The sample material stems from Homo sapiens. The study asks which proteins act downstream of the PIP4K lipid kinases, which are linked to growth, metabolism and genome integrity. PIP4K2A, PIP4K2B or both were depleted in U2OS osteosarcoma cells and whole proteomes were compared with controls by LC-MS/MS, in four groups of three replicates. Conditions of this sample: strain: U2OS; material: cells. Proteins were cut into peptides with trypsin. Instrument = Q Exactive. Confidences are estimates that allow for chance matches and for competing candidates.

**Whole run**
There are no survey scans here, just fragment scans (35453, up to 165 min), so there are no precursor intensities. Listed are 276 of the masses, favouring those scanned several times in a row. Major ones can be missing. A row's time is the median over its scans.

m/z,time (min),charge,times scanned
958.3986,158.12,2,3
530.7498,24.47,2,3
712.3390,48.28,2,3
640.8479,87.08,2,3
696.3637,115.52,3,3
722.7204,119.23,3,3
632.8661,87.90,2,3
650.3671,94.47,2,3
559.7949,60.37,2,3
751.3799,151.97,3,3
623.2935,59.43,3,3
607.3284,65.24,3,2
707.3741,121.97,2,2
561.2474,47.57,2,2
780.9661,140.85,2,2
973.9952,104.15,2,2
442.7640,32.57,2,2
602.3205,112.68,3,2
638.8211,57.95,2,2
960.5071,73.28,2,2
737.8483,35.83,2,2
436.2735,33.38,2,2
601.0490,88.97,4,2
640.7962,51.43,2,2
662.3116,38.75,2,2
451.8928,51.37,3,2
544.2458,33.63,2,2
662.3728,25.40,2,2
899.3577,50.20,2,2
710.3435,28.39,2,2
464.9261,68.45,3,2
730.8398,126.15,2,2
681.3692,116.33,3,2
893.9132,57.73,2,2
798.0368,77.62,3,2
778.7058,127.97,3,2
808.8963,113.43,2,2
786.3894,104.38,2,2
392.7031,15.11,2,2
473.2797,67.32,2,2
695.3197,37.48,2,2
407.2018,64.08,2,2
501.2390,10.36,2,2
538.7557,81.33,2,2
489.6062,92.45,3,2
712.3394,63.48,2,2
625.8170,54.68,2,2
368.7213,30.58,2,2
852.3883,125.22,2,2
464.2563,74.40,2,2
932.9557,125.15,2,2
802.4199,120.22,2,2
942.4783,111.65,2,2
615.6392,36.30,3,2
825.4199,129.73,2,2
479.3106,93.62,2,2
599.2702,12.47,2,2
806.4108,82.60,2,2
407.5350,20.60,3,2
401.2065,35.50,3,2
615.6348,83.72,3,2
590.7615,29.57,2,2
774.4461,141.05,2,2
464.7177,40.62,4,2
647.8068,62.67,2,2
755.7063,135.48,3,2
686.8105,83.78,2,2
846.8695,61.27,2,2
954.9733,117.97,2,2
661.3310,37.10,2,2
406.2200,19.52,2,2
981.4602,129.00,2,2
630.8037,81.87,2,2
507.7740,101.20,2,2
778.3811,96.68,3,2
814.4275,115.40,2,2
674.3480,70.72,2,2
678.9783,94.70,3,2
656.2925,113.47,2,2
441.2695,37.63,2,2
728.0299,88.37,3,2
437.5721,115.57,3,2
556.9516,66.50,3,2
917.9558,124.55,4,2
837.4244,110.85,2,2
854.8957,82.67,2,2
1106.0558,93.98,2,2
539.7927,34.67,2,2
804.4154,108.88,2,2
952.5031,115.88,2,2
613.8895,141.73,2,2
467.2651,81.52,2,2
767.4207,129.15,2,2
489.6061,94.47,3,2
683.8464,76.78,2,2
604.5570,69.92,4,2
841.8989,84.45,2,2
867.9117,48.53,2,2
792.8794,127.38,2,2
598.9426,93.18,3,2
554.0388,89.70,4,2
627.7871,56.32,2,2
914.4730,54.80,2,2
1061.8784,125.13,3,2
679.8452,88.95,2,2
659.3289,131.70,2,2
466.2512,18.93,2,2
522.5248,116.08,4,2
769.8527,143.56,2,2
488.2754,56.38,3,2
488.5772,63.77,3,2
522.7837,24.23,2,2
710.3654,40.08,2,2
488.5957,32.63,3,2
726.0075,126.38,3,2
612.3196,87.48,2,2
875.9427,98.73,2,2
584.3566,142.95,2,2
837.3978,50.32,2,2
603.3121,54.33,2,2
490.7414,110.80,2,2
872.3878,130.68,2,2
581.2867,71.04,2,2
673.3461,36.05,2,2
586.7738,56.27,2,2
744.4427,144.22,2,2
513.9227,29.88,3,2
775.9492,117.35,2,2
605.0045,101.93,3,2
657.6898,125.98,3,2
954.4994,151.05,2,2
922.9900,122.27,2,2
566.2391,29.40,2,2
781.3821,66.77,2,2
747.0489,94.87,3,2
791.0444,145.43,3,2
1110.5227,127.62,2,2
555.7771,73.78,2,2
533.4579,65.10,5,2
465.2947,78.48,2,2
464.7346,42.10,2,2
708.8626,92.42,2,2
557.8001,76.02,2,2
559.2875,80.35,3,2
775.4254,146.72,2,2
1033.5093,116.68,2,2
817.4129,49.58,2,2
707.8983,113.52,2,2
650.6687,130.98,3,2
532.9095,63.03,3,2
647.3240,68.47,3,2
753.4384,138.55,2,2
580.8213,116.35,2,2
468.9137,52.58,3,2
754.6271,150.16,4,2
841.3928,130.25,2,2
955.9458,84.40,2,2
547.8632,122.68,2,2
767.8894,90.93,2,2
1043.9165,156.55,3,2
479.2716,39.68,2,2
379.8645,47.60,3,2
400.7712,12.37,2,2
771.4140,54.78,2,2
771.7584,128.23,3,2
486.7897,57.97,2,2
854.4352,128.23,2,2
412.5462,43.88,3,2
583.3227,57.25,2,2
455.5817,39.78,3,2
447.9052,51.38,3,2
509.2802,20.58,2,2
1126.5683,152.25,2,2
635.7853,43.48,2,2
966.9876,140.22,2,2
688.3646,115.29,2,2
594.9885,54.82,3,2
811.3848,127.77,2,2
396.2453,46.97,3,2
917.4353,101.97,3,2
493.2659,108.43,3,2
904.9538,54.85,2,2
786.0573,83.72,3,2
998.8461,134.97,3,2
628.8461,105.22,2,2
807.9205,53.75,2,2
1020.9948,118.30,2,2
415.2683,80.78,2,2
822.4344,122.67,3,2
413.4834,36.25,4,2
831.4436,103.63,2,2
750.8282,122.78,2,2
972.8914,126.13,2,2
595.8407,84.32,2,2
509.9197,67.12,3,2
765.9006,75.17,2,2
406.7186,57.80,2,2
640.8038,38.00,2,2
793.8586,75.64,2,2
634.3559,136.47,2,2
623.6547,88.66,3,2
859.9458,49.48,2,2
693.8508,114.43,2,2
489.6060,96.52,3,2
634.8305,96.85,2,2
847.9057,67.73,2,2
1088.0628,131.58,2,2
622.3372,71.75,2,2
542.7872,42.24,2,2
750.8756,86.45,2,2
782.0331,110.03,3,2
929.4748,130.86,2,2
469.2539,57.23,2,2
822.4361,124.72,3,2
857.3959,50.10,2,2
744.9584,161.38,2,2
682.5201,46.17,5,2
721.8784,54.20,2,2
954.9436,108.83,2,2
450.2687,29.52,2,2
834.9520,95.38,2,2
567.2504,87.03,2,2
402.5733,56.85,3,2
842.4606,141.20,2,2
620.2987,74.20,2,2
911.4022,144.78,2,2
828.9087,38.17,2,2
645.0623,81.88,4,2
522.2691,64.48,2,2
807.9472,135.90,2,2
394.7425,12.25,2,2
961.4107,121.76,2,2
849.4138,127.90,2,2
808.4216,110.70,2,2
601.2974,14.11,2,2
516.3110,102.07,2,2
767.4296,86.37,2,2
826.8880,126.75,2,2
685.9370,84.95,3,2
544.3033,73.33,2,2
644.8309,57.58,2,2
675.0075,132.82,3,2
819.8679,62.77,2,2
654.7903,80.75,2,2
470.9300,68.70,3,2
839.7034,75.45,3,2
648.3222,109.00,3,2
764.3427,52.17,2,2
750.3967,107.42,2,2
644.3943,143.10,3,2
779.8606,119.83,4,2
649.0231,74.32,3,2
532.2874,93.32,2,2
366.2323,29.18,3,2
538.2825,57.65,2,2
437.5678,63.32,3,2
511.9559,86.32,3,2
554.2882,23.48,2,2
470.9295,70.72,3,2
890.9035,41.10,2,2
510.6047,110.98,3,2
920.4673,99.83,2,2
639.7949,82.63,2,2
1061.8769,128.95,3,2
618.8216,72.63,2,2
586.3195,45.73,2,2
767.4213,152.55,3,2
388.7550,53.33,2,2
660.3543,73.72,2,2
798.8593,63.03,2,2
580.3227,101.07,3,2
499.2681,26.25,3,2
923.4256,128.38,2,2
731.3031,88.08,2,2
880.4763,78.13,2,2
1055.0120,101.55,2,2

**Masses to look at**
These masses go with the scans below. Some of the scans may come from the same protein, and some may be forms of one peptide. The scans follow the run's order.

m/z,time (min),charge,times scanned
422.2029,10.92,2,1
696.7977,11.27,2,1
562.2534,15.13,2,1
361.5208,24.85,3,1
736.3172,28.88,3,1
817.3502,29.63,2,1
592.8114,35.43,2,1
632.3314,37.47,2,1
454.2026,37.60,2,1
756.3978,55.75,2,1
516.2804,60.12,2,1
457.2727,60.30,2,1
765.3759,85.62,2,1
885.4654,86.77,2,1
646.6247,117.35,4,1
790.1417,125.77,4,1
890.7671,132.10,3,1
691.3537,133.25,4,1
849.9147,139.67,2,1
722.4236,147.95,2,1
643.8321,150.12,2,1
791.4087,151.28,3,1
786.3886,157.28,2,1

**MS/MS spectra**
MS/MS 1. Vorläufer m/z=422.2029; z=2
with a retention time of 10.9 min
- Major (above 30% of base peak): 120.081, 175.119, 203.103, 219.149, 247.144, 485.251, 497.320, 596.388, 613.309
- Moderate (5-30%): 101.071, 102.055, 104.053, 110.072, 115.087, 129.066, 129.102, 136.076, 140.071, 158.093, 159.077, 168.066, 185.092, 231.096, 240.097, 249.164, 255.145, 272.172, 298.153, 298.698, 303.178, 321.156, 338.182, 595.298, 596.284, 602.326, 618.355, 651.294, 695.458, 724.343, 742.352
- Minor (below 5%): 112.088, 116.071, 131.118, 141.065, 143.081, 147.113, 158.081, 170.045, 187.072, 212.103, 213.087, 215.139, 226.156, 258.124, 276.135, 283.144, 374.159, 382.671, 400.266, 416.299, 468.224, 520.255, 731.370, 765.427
Leading candidate: TEGAFYR (firm, 99%)
From: LIM and cysteine-rich domains protein 1 (LMCD1, Q9NZU5)
Peaks accounted for: 101.071: int GA-CO; 102.055: Imm-E; 112.088: Imm-R-NH3; 120.081: Imm-F; 129.066: int GA; 136.076: Imm-Y; 158.093: y1-NH3; 159.077: int EG-CO; 175.119: y1; 187.072: int EG; 203.103: a2; 213.087: b2-H2O; 231.096: b2; 276.135: int GAF; 321.156: y2-NH3; 338.182: y2; 468.224: y3-NH3; 485.251: y3; 596.284: y5-NH3; 613.309: y5; 724.343: y6-H2O; 742.352: y6

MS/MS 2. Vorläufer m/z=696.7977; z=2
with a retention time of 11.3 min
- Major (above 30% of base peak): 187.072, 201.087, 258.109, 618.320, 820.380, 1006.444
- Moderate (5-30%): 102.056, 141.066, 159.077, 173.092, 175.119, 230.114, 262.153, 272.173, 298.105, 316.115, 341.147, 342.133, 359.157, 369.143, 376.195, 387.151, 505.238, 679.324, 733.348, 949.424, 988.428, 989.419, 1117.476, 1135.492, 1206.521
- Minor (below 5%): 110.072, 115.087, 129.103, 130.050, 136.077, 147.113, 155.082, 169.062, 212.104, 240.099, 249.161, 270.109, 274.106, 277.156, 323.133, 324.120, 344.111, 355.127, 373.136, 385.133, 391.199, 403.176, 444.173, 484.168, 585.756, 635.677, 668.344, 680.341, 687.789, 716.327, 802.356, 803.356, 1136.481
Leading candidate: ADAEGESDLENSR (firm, 99%)
From: Talin-1 (TLN1, Q9Y490)
Peaks accounted for: 102.056: Imm-E; 159.077: a2; 169.062: b2-H2O; 173.092: int AE-CO; 175.119: y1; 187.072: b2; 201.087: int AE; 230.114: a3; 240.099: b3-H2O; 258.109: b3; 262.153: y2; 274.106: int GES; 298.105: int DAE-H2O; 316.115: int DAE; 359.157: a4; 369.143: b4-H2O; 373.136: int DAEG; 376.195: y3; 387.151: b4; 444.173: b5; 505.238: y4; 618.320: y5; 687.789: precursor-H2O²⁺; 716.327: y6-NH3; 733.348: y6; 803.356: y7-NH3; 820.380: y7; 949.424: y8; 988.428: y9-H2O; 989.419: y9-NH3; 1006.444: y9; 1117.476: y10-H2O; 1135.492: y10; 1206.521: y11

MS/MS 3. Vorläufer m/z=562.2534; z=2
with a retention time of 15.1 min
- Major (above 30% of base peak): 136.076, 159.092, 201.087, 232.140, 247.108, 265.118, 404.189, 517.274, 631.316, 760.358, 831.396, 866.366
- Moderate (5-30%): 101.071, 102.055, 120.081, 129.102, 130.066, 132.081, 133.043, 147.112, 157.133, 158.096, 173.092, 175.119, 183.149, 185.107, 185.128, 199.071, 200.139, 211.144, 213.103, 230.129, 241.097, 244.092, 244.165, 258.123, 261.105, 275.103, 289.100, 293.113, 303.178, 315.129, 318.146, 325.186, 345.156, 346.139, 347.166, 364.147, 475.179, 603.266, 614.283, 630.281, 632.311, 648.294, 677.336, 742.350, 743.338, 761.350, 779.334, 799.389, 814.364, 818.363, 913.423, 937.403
Leading candidate: EYAENIGDGR (firm, 99%)
From: Beta-catenin-like protein 1 (CTNNBL1, Q8WYA6)
Peaks accounted for: 102.055: a1; 136.076: Imm-Y; 173.092: int AE-CO; 175.119: y1; 201.087: int AE; 232.140: y2; 244.092: int EN; 265.118: a2; 275.103: b2-H2O; 293.113: b2; 315.129: int AEN; 346.139: b3-H2O; 347.166: y3; 364.147: b3; 404.189: y4; 475.179: b4-H2O; 517.274: y5; 614.283: y6-NH3; 631.316: y6; 742.350: y7-H2O; 743.338: y7-NH3; 760.358: y7; 814.364: y8-NH3; 831.396: y8

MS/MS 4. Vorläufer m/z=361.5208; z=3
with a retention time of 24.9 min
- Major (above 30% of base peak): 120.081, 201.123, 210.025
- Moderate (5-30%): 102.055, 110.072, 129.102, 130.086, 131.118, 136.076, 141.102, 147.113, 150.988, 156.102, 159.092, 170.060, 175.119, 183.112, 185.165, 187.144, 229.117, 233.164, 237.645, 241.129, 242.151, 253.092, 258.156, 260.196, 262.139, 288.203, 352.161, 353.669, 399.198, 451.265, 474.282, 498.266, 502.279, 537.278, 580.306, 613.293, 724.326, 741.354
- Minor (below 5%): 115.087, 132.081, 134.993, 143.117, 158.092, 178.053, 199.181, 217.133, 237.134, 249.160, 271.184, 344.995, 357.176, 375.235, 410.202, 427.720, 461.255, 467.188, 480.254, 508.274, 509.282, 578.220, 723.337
Leading candidate: DILQDVHDK (firm, 99%)
From: Nuclear pore complex protein Nup205 (NUP205, Q92621)
Peaks accounted for: 110.072: Imm-H; 129.102: y1-H2O; 130.086: y1-NH3; 147.113: y1; 201.123: a2; 229.117: b2; 262.139: y2; 352.161: int DVH; 357.176: int LQD; 399.198: y3; 427.720: y7²⁺; 467.188: int DVHD; 480.254: y4-H2O; 498.266: y4; 613.293: y5; 723.337: y6-H2O; 724.326: y6-NH3; 741.354: y6

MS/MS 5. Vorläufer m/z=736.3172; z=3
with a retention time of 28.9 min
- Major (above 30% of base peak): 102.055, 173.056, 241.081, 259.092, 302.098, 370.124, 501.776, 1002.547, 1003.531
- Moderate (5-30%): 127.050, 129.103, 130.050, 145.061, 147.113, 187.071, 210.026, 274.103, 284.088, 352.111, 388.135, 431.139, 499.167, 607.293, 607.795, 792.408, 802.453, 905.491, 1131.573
Leading candidate: DGEEEEEEEEPLDESSVKK (good, 90%)
From: Beta-catenin-like protein 1 (CTNNBL1, Q8WYA6)
Peaks accounted for: 102.055: Imm-E; 129.103: y1-H2O; 145.061: a2; 147.113: y1; 173.056: b2; 274.103: a3; 284.088: b3-H2O; 302.098: b3; 370.124: int EEE-H2O; 388.135: int EEE; 431.139: b4; 501.776: y9²⁺; 792.408: y7; 905.491: y8; 1002.547: y9

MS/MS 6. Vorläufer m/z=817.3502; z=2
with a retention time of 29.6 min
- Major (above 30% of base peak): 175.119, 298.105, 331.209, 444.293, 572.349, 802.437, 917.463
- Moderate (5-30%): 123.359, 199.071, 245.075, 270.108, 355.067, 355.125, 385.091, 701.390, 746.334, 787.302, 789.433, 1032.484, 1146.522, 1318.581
Leading candidate: EDAGDNDDTEGAIGVR (firm, 99%)
From: Probable ATP-dependent RNA helicase DDX47 (DDX47, Q9H0S4)
Peaks accounted for: 175.119: y1; 245.075: b2; 298.105: b3-H2O; 331.209: y3; 355.125: b4-H2O; 444.293: y4; 572.349: y6; 701.390: y7; 802.437: y8; 917.463: y9; 1032.484: y10; 1318.581: y13

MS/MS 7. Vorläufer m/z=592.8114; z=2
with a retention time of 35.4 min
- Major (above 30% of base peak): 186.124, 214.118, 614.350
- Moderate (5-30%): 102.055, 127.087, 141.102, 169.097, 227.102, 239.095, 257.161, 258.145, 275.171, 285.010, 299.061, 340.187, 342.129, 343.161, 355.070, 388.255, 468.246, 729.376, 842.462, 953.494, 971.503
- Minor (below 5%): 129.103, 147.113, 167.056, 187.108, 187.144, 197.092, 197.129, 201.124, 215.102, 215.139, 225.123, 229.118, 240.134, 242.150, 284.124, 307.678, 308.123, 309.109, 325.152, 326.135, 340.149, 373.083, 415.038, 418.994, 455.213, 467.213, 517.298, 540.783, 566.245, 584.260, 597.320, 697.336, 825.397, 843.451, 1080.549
Leading candidate: [-17.0265]-QLTEELQNVK (good, 90%)
From: Syntaxin-binding protein 4 (STXBP4, Q6ZWJ1)
Peaks accounted for: 102.055: Imm-E; 129.103: y1-H2O; 147.113: y1; 197.129: a2; 225.123: b2; 455.213: b4; 566.245: b5-H2O; 584.260: b5; 697.336: b6; 825.397: b7

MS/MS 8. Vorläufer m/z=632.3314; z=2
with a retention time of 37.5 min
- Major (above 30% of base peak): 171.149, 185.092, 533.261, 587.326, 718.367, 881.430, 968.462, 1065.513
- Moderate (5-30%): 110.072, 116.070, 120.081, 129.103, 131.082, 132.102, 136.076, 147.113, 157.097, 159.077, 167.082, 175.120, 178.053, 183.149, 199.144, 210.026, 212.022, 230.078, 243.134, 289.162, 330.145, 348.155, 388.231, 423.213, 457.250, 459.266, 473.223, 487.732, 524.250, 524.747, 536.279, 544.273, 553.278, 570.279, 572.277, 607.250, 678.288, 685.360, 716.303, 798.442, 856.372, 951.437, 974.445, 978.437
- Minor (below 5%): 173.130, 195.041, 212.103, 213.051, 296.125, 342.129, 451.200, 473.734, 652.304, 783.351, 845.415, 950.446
Leading candidate: VVPSYMQAVNR (firm, 99%)
From: Importin-4 (IPO4, Q8TEX9)
Peaks accounted for: 136.076: Imm-Y; 157.097: int PS-CO; 167.082: int PS-H2O; 171.149: a2; 175.120: y1; 185.092: int PS; 199.144: b2; 289.162: y2; 330.145: int PSY-H2O; 348.155: int PSY; 388.231: y3; 459.266: y4; 524.747: y9-NH3²⁺; 533.261: y9²⁺; 587.326: y5; 607.250: int PSYMQ; 678.288: int PSYMQA; 718.367: y6; 881.430: y7; 950.446: y8-H2O; 951.437: y8-NH3; 968.462: y8; 1065.513: y9

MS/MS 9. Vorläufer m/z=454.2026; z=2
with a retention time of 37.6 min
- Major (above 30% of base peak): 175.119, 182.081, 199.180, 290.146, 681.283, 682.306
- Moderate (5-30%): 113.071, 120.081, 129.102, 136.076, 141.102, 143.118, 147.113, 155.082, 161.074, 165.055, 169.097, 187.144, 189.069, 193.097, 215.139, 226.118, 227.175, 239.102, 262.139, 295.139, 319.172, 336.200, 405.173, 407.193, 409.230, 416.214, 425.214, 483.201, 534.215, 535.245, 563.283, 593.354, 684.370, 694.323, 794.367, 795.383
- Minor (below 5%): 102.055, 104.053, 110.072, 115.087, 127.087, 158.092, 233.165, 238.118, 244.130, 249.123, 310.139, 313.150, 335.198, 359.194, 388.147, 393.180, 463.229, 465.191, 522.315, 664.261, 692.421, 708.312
Leading candidate: GMGPGTPAGY (good, 85%)
From: Splicing factor, proline- and glutamine-rich (SFPQ, P23246)
Peaks accounted for: 104.053: Imm-M; 136.076: Imm-Y; 161.074: a2; 182.081: y1; 189.069: b2; 239.102: y2; 310.139: y3; 407.193: y4; 483.201: b6-H2O; 708.312: b9-H2O

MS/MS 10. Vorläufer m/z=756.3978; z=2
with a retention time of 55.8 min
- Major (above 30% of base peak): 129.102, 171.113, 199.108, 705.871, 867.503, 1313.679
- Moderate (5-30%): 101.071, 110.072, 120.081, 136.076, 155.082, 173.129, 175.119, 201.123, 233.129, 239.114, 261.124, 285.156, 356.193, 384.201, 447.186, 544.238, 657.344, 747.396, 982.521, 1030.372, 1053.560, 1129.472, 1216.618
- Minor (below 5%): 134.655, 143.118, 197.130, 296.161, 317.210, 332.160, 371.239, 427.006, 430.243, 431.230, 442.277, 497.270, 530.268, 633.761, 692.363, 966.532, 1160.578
Leading candidate: TPPYADPSLQAPVR (firm, 99%)
From: Transcription factor p65 (RELA, Q04206)
Peaks accounted for: 101.071: Imm-Q; 136.076: Imm-Y; 171.113: a2; 173.129: int SL-CO; 175.119: y1; 197.130: int PV; 199.108: b2; 201.123: int SL; 233.129: int PY-CO; 261.124: int PY; 296.161: b3; 332.160: int PYA; 371.239: y3; 442.277: y4; 447.186: int PYAD; 497.270: int PSLQA; 544.238: int PPYAD; 657.344: y12²⁺; 705.871: y13²⁺; 747.396: precursor-H2O²⁺; 867.503: y8; 982.521: y9; 1053.560: y10; 1216.618: y11; 1313.679: y12

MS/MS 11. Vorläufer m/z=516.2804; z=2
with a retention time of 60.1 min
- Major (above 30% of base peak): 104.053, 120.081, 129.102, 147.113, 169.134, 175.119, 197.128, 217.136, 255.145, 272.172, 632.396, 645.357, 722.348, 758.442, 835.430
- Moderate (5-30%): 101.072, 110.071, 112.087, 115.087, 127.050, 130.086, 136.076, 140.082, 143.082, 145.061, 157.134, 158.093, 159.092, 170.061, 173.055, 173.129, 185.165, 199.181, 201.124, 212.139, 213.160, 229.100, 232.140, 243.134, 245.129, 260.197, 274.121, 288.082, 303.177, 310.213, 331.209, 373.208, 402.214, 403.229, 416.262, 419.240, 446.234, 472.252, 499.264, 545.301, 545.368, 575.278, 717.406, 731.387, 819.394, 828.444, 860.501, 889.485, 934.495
Leading candidate: PVIFEDVGR (good, 90%)
From: Mitochondrial-processing peptidase subunit alpha (PMPCA, Q10713)
Peaks accounted for: 112.087: Imm-R-NH3; 120.081: Imm-F; 158.093: y1-NH3; 169.134: a2; 175.119: y1; 197.128: b2; 232.140: y2; 310.213: b3; 331.209: y3; 446.234: y4; 575.278: y5; 722.348: y6; 835.430: y7; 934.495: y8
Probable co-eluting peptide: AAMIELVER, 2+, precursor 516.28. Ions: 143.082: b2; 274.121: b3; 403.229: y3; 645.357: y5; 758.442: y6; 889.485: y7

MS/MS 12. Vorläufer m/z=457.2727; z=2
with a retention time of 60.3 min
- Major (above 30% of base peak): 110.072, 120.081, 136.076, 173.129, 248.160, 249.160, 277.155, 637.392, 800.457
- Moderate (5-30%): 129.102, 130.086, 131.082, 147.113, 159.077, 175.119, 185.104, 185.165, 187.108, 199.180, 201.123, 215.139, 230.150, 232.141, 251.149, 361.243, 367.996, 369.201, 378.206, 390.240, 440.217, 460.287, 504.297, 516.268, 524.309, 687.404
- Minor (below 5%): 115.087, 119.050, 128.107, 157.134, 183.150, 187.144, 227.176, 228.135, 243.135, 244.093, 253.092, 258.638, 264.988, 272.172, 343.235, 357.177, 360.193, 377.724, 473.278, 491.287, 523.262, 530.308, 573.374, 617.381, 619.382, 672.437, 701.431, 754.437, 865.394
Leading candidate: IYLYLTK (good, 90%)
From: Glycine--tRNA ligase (GARS1, P41250)
Peaks accounted for: 129.102: y1-H2O; 130.086: y1-NH3; 136.076: Imm-Y; 147.113: y1; 187.144: int LT-CO; 215.139: int LT; 230.150: y2-H2O; 248.160: y2; 249.160: a2; 277.155: b2; 343.235: y3-H2O; 361.243: y3; 390.240: b3; 440.217: int YLY; 491.287: int LYLT; 524.309: y4; 619.382: y5-H2O; 637.392: y5; 800.457: y6

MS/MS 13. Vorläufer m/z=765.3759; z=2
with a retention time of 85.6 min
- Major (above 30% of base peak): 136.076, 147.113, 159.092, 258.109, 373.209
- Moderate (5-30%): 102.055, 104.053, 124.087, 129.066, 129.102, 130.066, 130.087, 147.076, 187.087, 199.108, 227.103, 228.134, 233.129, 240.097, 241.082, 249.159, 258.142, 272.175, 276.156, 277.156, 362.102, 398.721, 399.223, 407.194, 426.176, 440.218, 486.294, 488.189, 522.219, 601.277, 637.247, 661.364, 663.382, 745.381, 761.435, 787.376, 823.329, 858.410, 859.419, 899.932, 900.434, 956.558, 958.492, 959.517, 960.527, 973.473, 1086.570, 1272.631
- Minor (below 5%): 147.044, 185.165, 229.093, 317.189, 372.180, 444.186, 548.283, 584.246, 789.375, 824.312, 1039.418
Leading candidate: EQWLNNMQIPEK (firm, 99%)
From: Spectrin beta chain, non-erythrocytic 1 (SPTBN1, Q01082)
Peaks accounted for: 102.055: a1; 104.053: Imm-M; 129.102: y1-H2O; 130.087: y1-NH3; 147.113: y1; 159.092: Imm-W; 199.108: int PE-CO; 227.103: int PE; 228.134: int LN; 229.093: int NN; 240.097: b2-H2O; 241.082: b2-NH3; 258.109: b2; 258.142: y2-H2O; 276.156: y2; 373.209: y3; 426.176: b3-H2O; 444.186: b3; 486.294: y4; 488.189: int NNMQ; 745.381: y6; 859.419: y7; 973.473: y8; 1086.570: y9; 1272.631: y10

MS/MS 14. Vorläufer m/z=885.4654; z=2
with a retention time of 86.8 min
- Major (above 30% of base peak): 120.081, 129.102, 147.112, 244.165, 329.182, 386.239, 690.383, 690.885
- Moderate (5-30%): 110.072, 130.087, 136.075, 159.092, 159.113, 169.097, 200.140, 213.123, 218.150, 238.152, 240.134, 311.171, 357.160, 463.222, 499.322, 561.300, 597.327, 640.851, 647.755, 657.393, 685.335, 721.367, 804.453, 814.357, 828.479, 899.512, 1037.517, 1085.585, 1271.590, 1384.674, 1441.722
Leading candidate: KAEPMQWASLELPAAK (firm, 99%)
From: Cysteine and histidine-rich domain-containing protein 1 (CHORDC1, Q9UHD1)
Peaks accounted for: 129.102: y1-H2O; 130.087: y1-NH3; 147.112: y1; 159.092: Imm-W; 169.097: int PA; 200.140: b2; 218.150: y2; 240.134: int PAA; 311.171: b3-H2O; 329.182: b3; 357.160: int PMQ; 386.239: y4; 463.222: b8-NH3²⁺; 499.322: y5; 685.335: b6; 721.367: y13²⁺; 828.479: y8; 899.512: y9; 1085.585: y10; 1271.590: b11; 1384.674: b12

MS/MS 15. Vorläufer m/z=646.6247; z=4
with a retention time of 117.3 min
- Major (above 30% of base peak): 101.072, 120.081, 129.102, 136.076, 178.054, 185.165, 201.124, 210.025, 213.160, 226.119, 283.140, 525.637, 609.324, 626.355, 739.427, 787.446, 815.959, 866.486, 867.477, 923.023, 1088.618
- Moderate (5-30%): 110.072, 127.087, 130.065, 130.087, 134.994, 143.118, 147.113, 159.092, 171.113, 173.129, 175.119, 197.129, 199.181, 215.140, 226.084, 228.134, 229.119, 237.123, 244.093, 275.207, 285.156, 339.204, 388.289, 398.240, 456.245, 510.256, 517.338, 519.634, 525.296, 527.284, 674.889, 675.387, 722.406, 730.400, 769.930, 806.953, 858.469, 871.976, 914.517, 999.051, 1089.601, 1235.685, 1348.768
Leading candidate: IVENLGILTGPQLFSLNKEELKK (firm, 99%)
From: Epidermal growth factor receptor kinase substrate 8-like protein 2 (EPS8L2, Q9H6S3)
Peaks accounted for: 101.072: Imm-Q; 120.081: Imm-F; 129.102: y1-H2O; 130.087: y1-NH3; 143.118: int LG-CO; 147.113: y1; 171.113: int LG; 173.129: int SL-CO; 185.165: a2; 197.129: int LT-H2O; 201.124: int SL; 213.160: b2; 215.140: int LT; 226.119: int PQ; 228.134: int NL; 229.119: int VE; 244.093: int EN; 275.207: y2; 283.140: int GPQ; 285.156: int NLG; 388.289: y3; 398.240: int NLGI; 456.245: b4; 517.338: y4; 525.296: y13³⁺; 609.324: b6-NH3; 626.355: b6; 674.889: y11²⁺; 675.387: y11²⁺ iso1; 722.406: b7-NH3; 730.400: y12-NH3²⁺; 739.427: b7; 787.446: y13²⁺; 806.953: y14-H2O²⁺; 815.959: y14²⁺; 866.486: y15²⁺; 914.517: y16-NH3²⁺; 923.023: y16²⁺; 999.051: y18-H2O²⁺; 1088.618: y9; 1089.601: b20-H2O²⁺; 1235.685: b12; 1348.768: b13

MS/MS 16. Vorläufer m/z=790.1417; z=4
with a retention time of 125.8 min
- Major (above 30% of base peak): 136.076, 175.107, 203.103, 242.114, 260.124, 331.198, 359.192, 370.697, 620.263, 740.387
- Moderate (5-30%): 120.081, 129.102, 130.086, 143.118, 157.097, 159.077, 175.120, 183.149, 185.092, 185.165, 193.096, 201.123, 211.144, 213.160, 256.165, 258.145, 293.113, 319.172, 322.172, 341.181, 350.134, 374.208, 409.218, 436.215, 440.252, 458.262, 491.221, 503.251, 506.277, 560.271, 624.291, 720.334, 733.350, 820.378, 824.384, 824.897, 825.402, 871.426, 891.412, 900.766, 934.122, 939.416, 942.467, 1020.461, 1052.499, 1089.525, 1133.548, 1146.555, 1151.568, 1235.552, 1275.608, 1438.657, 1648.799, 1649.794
Leading candidate: TTGVVLDSGDGVTHAVPIYEGFAMPHSIMR (firm, 99%)
From: Alpha-centractin (ACTR1A, P61163) (or a close relative)
Peaks accounted for: 120.081: Imm-F; 129.102: int GV-CO; 136.076: Imm-Y; 157.097: int GV; 159.077: int TG; 175.107: a2; 175.120: y1; 183.149: int PI-CO; 185.092: b2-H2O; 185.165: int VL-CO; 201.123: int VT; 203.103: b2; 211.144: int PI; 213.160: int VL; 242.114: b3-H2O; 256.165: int GVV; 258.145: int TGV; 260.124: b3; 293.113: int YE; 322.172: y5²⁺; 331.198: a4; 341.181: b4-H2O; 350.134: int YEG; 359.192: b4; 370.697: y6²⁺; 374.208: int PIY; 409.218: int VTHA; 436.215: y7²⁺; 440.252: b5-H2O; 458.262: b5; 503.251: int PIYE; 506.277: y4; 560.271: int PIYEG; 740.387: y6; 824.897: y14²⁺; 825.402: y14²⁺ iso1; 871.426: y7; 900.766: y25³⁺; 942.467: y8; 1089.525: y9; 1146.555: y10; 1275.608: y11; 1438.657: y12; 1648.799: y14; 1649.794: y14 iso1

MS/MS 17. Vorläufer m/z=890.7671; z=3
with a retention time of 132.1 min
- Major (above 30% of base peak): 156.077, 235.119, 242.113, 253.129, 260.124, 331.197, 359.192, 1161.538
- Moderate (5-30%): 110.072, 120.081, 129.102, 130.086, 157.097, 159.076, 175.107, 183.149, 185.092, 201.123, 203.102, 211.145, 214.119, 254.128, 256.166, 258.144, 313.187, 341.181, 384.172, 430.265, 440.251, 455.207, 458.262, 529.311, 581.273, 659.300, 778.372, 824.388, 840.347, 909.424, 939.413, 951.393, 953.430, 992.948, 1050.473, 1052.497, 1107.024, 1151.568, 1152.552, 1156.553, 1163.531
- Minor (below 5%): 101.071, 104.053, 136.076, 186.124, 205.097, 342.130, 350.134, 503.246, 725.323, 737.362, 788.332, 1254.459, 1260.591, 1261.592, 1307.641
Against scan 16, this peptide measures about 487.26 Da lighter. Recurring here: scan 16's b2, b3, b4 and b5. Moved by the same mass: that scan's y6 to 253.129 (y2 here), y7 to 384.172 (y3 here), y8 to 455.207 (y4 here), y10 to 659.300 (y6 here), y11 to 788.332 (y7 here).
Leading candidate: TTGVVLDSGDGVTHAVPIYEGFAMPH (firm, 99%)
From: Alpha-centractin (ACTR1A, P61163) (or a close relative)
Peaks accounted for: 104.053: Imm-M; 110.072: Imm-H; 120.081: Imm-F; 129.102: int GV-CO; 136.076: Imm-Y; 156.077: y1; 157.097: int GV; 159.076: int TG; 175.107: a2; 183.149: int PI-CO; 185.092: b2-H2O; 201.123: int VT; 203.102: b2; 205.097: int GF; 211.145: int PI; 235.119: y2-H2O; 242.113: b3-H2O; 253.129: y2; 256.166: int GVV; 258.144: int TGV; 260.124: b3; 331.197: a4; 341.181: b4-H2O; 350.134: int YEG; 359.192: b4; 384.172: y3; 430.265: a5; 440.251: b5-H2O; 455.207: y4; 458.262: b5; 503.246: int PIYE; 581.273: y10²⁺; 659.300: y6; 788.332: y7; 951.393: y8; 1050.473: y20²⁺; 1107.024: y21²⁺; 1156.553: y22²⁺; 1161.538: y10; 1260.591: y11; 1261.592: y11 iso1

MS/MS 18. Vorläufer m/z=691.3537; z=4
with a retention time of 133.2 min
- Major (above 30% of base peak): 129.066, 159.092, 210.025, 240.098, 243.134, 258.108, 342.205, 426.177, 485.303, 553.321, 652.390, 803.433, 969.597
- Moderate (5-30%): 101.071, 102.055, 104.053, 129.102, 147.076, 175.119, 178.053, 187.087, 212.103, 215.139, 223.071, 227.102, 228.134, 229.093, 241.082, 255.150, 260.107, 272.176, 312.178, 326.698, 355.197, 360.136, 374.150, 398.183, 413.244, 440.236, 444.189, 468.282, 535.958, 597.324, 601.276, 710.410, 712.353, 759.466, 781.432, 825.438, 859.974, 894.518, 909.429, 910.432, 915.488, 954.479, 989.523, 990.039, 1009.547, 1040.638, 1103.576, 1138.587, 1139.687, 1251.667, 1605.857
Relative to scan 13, the neutral mass is about 1232.65 Da heavier. The peaks in common include that scan's b2 and b3. Shifted by that mass: scan 13's y3 to 1605.857 (y13 here).
Leading candidate: EQWLNNMQIPEKLEDLEVIQHR (firm, 99%)
From: Spectrin beta chain, non-erythrocytic 1 (SPTBN1, Q01082)
Peaks accounted for: 101.071: Imm-Q; 102.055: a1; 104.053: Imm-M; 159.092: Imm-W; 175.119: y1; 227.102: int PE; 228.134: int LN; 229.093: int NN; 240.098: b2-H2O; 241.082: b2-NH3; 258.108: b2; 260.107: int MQ; 312.178: y2; 326.698: y5²⁺; 355.197: int PEK; 360.136: int NNM; 374.150: int NMQ; 426.177: b3-H2O; 440.236: y3; 444.189: b3; 468.282: int IPEK; 535.958: y13³⁺; 553.321: y4; 597.324: int PEKLE; 652.390: y5; 712.353: int PEKLED; 781.432: y6; 803.433: y13²⁺; 859.974: y14²⁺; 894.518: y7; 915.488: y15-NH3²⁺; 989.523: y16²⁺; 1009.547: y8; 1103.576: y18²⁺; 1138.587: y9; 1251.667: y10; 1605.857: y13
Probable co-eluting peptide: LEVAPISDIIAIK, 2+, precursor 691.42. Ions: 243.134: b2; 342.205: b3; 710.410: b7; 759.466: y7; 825.438: b8; 969.597: y9; 1040.638: y10

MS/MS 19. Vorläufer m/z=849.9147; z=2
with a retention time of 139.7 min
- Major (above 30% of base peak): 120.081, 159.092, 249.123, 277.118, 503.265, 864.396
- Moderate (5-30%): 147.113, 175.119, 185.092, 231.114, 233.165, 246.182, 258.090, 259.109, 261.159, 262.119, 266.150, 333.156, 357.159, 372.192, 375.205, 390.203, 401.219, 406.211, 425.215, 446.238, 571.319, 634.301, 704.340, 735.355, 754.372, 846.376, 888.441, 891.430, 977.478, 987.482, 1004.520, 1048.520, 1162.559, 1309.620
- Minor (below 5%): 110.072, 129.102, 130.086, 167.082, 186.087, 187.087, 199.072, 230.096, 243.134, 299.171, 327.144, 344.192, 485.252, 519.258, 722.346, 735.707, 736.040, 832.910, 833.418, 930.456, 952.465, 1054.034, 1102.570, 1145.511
Leading candidate: EFLFNAIETMPC[+57.0215]VK (firm, 99%)
From: Ribonucleoside-diphosphate reductase subunit M2 (RRM2, P31350)
Peaks accounted for: 120.081: Imm-F; 129.102: y1-H2O; 130.086: y1-NH3; 147.113: y1; 186.087: int NA; 230.096: int PC[+57.0215]-CO; 233.165: int FL-CO; 243.134: int IE; 246.182: y2; 249.123: a2; 258.090: int PC[+57.0215]; 259.109: b2-H2O; 261.159: int FL; 262.119: int FN; 277.118: b2; 299.171: int NAI; 333.156: int FNA; 357.159: int PC[+57.0215]V; 372.192: b3-H2O; 375.205: int LFN; 390.203: b3; 406.211: y3; 446.238: int LFNA; 485.252: y4-H2O; 503.265: y4; 519.258: b4-H2O; 634.301: y5; 704.340: b6-H2O; 722.346: b6; 735.355: y6; 864.396: y7; 977.478: y8; 1048.520: y9; 1162.559: y10; 1309.620: y11
Probable co-eluting peptide: ASWPSVQQGLQQSFLHTLDSYR, 3+, precursor 850.09. Ions: 175.119: y1; 425.215: y3; 754.372: y6; 891.430: y7; 1004.520: y8

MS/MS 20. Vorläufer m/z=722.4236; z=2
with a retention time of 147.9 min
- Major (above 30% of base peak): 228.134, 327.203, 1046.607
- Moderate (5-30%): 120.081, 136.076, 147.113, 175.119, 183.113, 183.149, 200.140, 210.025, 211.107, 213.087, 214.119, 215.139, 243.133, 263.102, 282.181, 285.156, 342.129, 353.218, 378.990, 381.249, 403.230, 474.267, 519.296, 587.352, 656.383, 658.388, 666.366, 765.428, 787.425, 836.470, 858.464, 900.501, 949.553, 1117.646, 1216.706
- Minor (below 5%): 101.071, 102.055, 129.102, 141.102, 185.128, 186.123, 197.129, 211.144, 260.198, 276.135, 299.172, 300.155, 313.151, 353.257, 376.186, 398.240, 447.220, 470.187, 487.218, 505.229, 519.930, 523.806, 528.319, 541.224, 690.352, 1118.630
Leading candidate: LNVAPLAVFQMLK (firm, 99%)
From: Mitotic-spindle organizing protein 2A (MZT2A, Q6P582) (or a close relative)
Peaks accounted for: 101.071: Imm-Q; 120.081: Imm-F; 129.102: y1-H2O; 147.113: y1; 183.149: int PL-CO; 185.128: int LA; 186.123: int NV-CO; 200.140: a2; 211.107: b2-NH3; 211.144: int PL; 214.119: int NV; 228.134: b2; 260.198: y2; 276.135: int FQ; 282.181: int APL; 285.156: int NVA; 327.203: b3; 353.218: int APLA; 381.249: int VAPL; 398.240: b4; 519.296: y4; 523.806: y9²⁺; 528.319: int PLAVF; 666.366: y5; 765.428: y6; 836.470: y7; 949.553: y8; 1046.607: y9; 1117.646: y10; 1216.706: y11

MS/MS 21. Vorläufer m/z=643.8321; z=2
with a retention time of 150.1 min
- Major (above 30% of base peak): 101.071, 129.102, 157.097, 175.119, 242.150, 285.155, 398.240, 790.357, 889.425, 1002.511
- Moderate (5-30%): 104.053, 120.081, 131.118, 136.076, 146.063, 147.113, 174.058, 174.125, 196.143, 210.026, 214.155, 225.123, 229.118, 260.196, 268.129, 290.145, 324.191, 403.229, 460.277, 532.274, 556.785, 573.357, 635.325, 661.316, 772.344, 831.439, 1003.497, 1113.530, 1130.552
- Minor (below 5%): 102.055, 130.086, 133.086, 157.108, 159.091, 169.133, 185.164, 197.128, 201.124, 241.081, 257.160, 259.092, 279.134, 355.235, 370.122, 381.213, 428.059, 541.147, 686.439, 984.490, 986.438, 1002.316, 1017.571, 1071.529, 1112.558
Leading candidate: [+43.0058]-IQLVEEELDR (good, 85%)
From: Tropomyosin beta chain (TPM2, P07951) (or a close relative)
Peaks accounted for: 101.071: Imm-Q; 102.055: Imm-E; 129.102: a1; 157.097: b1; 157.108: y1-H2O; 175.119: y1; 201.124: int VE-CO; 214.155: int QL-CO; 229.118: int VE; 241.081: int EE-H2O; 242.150: int QL; 257.160: a2; 259.092: int EE; 268.129: b2-NH3; 285.155: b2; 290.145: y2; 381.213: b3-NH3; 398.240: b3; 403.229: y3; 532.274: y4; 556.785: y9-H2O²⁺; 635.325: precursor-NH3²⁺; 661.316: y5; 772.344: y6-H2O; 790.357: y6; 889.425: y7; 984.490: y8-H2O; 1002.511: y8

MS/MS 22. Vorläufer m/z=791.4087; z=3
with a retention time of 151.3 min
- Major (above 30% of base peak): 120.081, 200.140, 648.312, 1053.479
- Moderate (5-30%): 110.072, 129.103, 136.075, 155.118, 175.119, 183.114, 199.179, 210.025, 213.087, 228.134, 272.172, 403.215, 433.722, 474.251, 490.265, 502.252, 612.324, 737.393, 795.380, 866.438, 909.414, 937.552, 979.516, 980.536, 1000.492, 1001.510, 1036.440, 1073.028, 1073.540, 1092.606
Leading candidate: NLPFLEHLELIGSNFSSAMPR (good, 90%)
From: F-box/LRR-repeat protein 18 (FBXL18, Q96ME1)
Peaks accounted for: 110.072: Imm-H; 120.081: Imm-F; 175.119: y1; 200.140: a2; 228.134: b2; 272.172: y2; 403.215: y3; 474.251: y4; 648.312: y6; 737.393: int PFLEHL; 795.380: y7; 909.414: y8; 1036.440: y10-NH3; 1053.479: y10; 1073.028: y19²⁺

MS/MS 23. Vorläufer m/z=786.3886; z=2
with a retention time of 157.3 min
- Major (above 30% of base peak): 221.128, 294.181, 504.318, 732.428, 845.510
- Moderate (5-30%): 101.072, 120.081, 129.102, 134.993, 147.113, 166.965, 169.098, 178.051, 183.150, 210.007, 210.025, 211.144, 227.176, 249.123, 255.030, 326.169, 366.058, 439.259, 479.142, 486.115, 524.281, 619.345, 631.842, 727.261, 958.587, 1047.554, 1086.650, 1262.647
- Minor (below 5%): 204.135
Leading candidate: unidentified

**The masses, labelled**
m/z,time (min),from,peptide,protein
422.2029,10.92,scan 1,TEGAFYR,LMCD1
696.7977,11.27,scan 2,ADAEGESDLENSR,TLN1
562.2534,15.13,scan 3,EYAENIGDGR,CTNNBL1
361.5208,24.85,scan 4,DILQDVHDK,NUP205
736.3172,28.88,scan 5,DGEEEEEEEEPLDESSVKK,CTNNBL1
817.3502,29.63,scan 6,EDAGDNDDTEGAIGVR,DDX47
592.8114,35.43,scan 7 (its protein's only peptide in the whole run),[-17.0265]-QLTEELQNVK,STXBP4 (rests on one peptide)
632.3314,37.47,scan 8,VVPSYMQAVNR,IPO4
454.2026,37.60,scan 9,GMGPGTPAGY,SFPQ
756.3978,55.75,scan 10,TPPYADPSLQAPVR,RELA
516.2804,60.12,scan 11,PVIFEDVGR,PMPCA
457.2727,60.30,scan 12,IYLYLTK,GARS1
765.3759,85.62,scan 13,EQWLNNMQIPEK,SPTBN1
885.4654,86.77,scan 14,KAEPMQWASLELPAAK,CHORDC1
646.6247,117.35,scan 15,IVENLGILTGPQLFSLNKEELKK,EPS8L2
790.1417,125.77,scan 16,TTGVVLDSGDGVTHAVPIYEGFAMPHSIMR,ACTR1A (or a close relative)
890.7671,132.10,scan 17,TTGVVLDSGDGVTHAVPIYEGFAMPH,ACTR1A (or a close relative)
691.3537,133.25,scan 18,EQWLNNMQIPEKLEDLEVIQHR,SPTBN1
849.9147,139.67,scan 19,EFLFNAIETMPC[+57.0215]VK,RRM2
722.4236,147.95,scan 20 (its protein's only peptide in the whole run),LNVAPLAVFQMLK,MZT2A (or a close relative) (rests on one peptide)
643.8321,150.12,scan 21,[+43.0058]-IQLVEEELDR,TPM2 (or a close relative)
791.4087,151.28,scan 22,NLPFLEHLELIGSNFSSAMPR,FBXL18
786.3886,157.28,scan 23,unknown,-

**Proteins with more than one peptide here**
- Scans 3 and 5: 2 peptides of Beta-catenin-like protein 1 (CTNNBL1, Q8WYA6). These scans cover residues 66-84 and 535-544 of its 563 residues.
- Scans 13 and 18: 2 peptides of Spectrin beta chain, non-erythrocytic 1 (SPTBN1, Q01082). These scans cover residues 869-890 of its 2364 residues.
- Scans 16 and 17: 2 peptides of Alpha-centractin (ACTR1A, P61163). These scans cover residues 153-182 of its 376 residues. Each could also come from a close relative.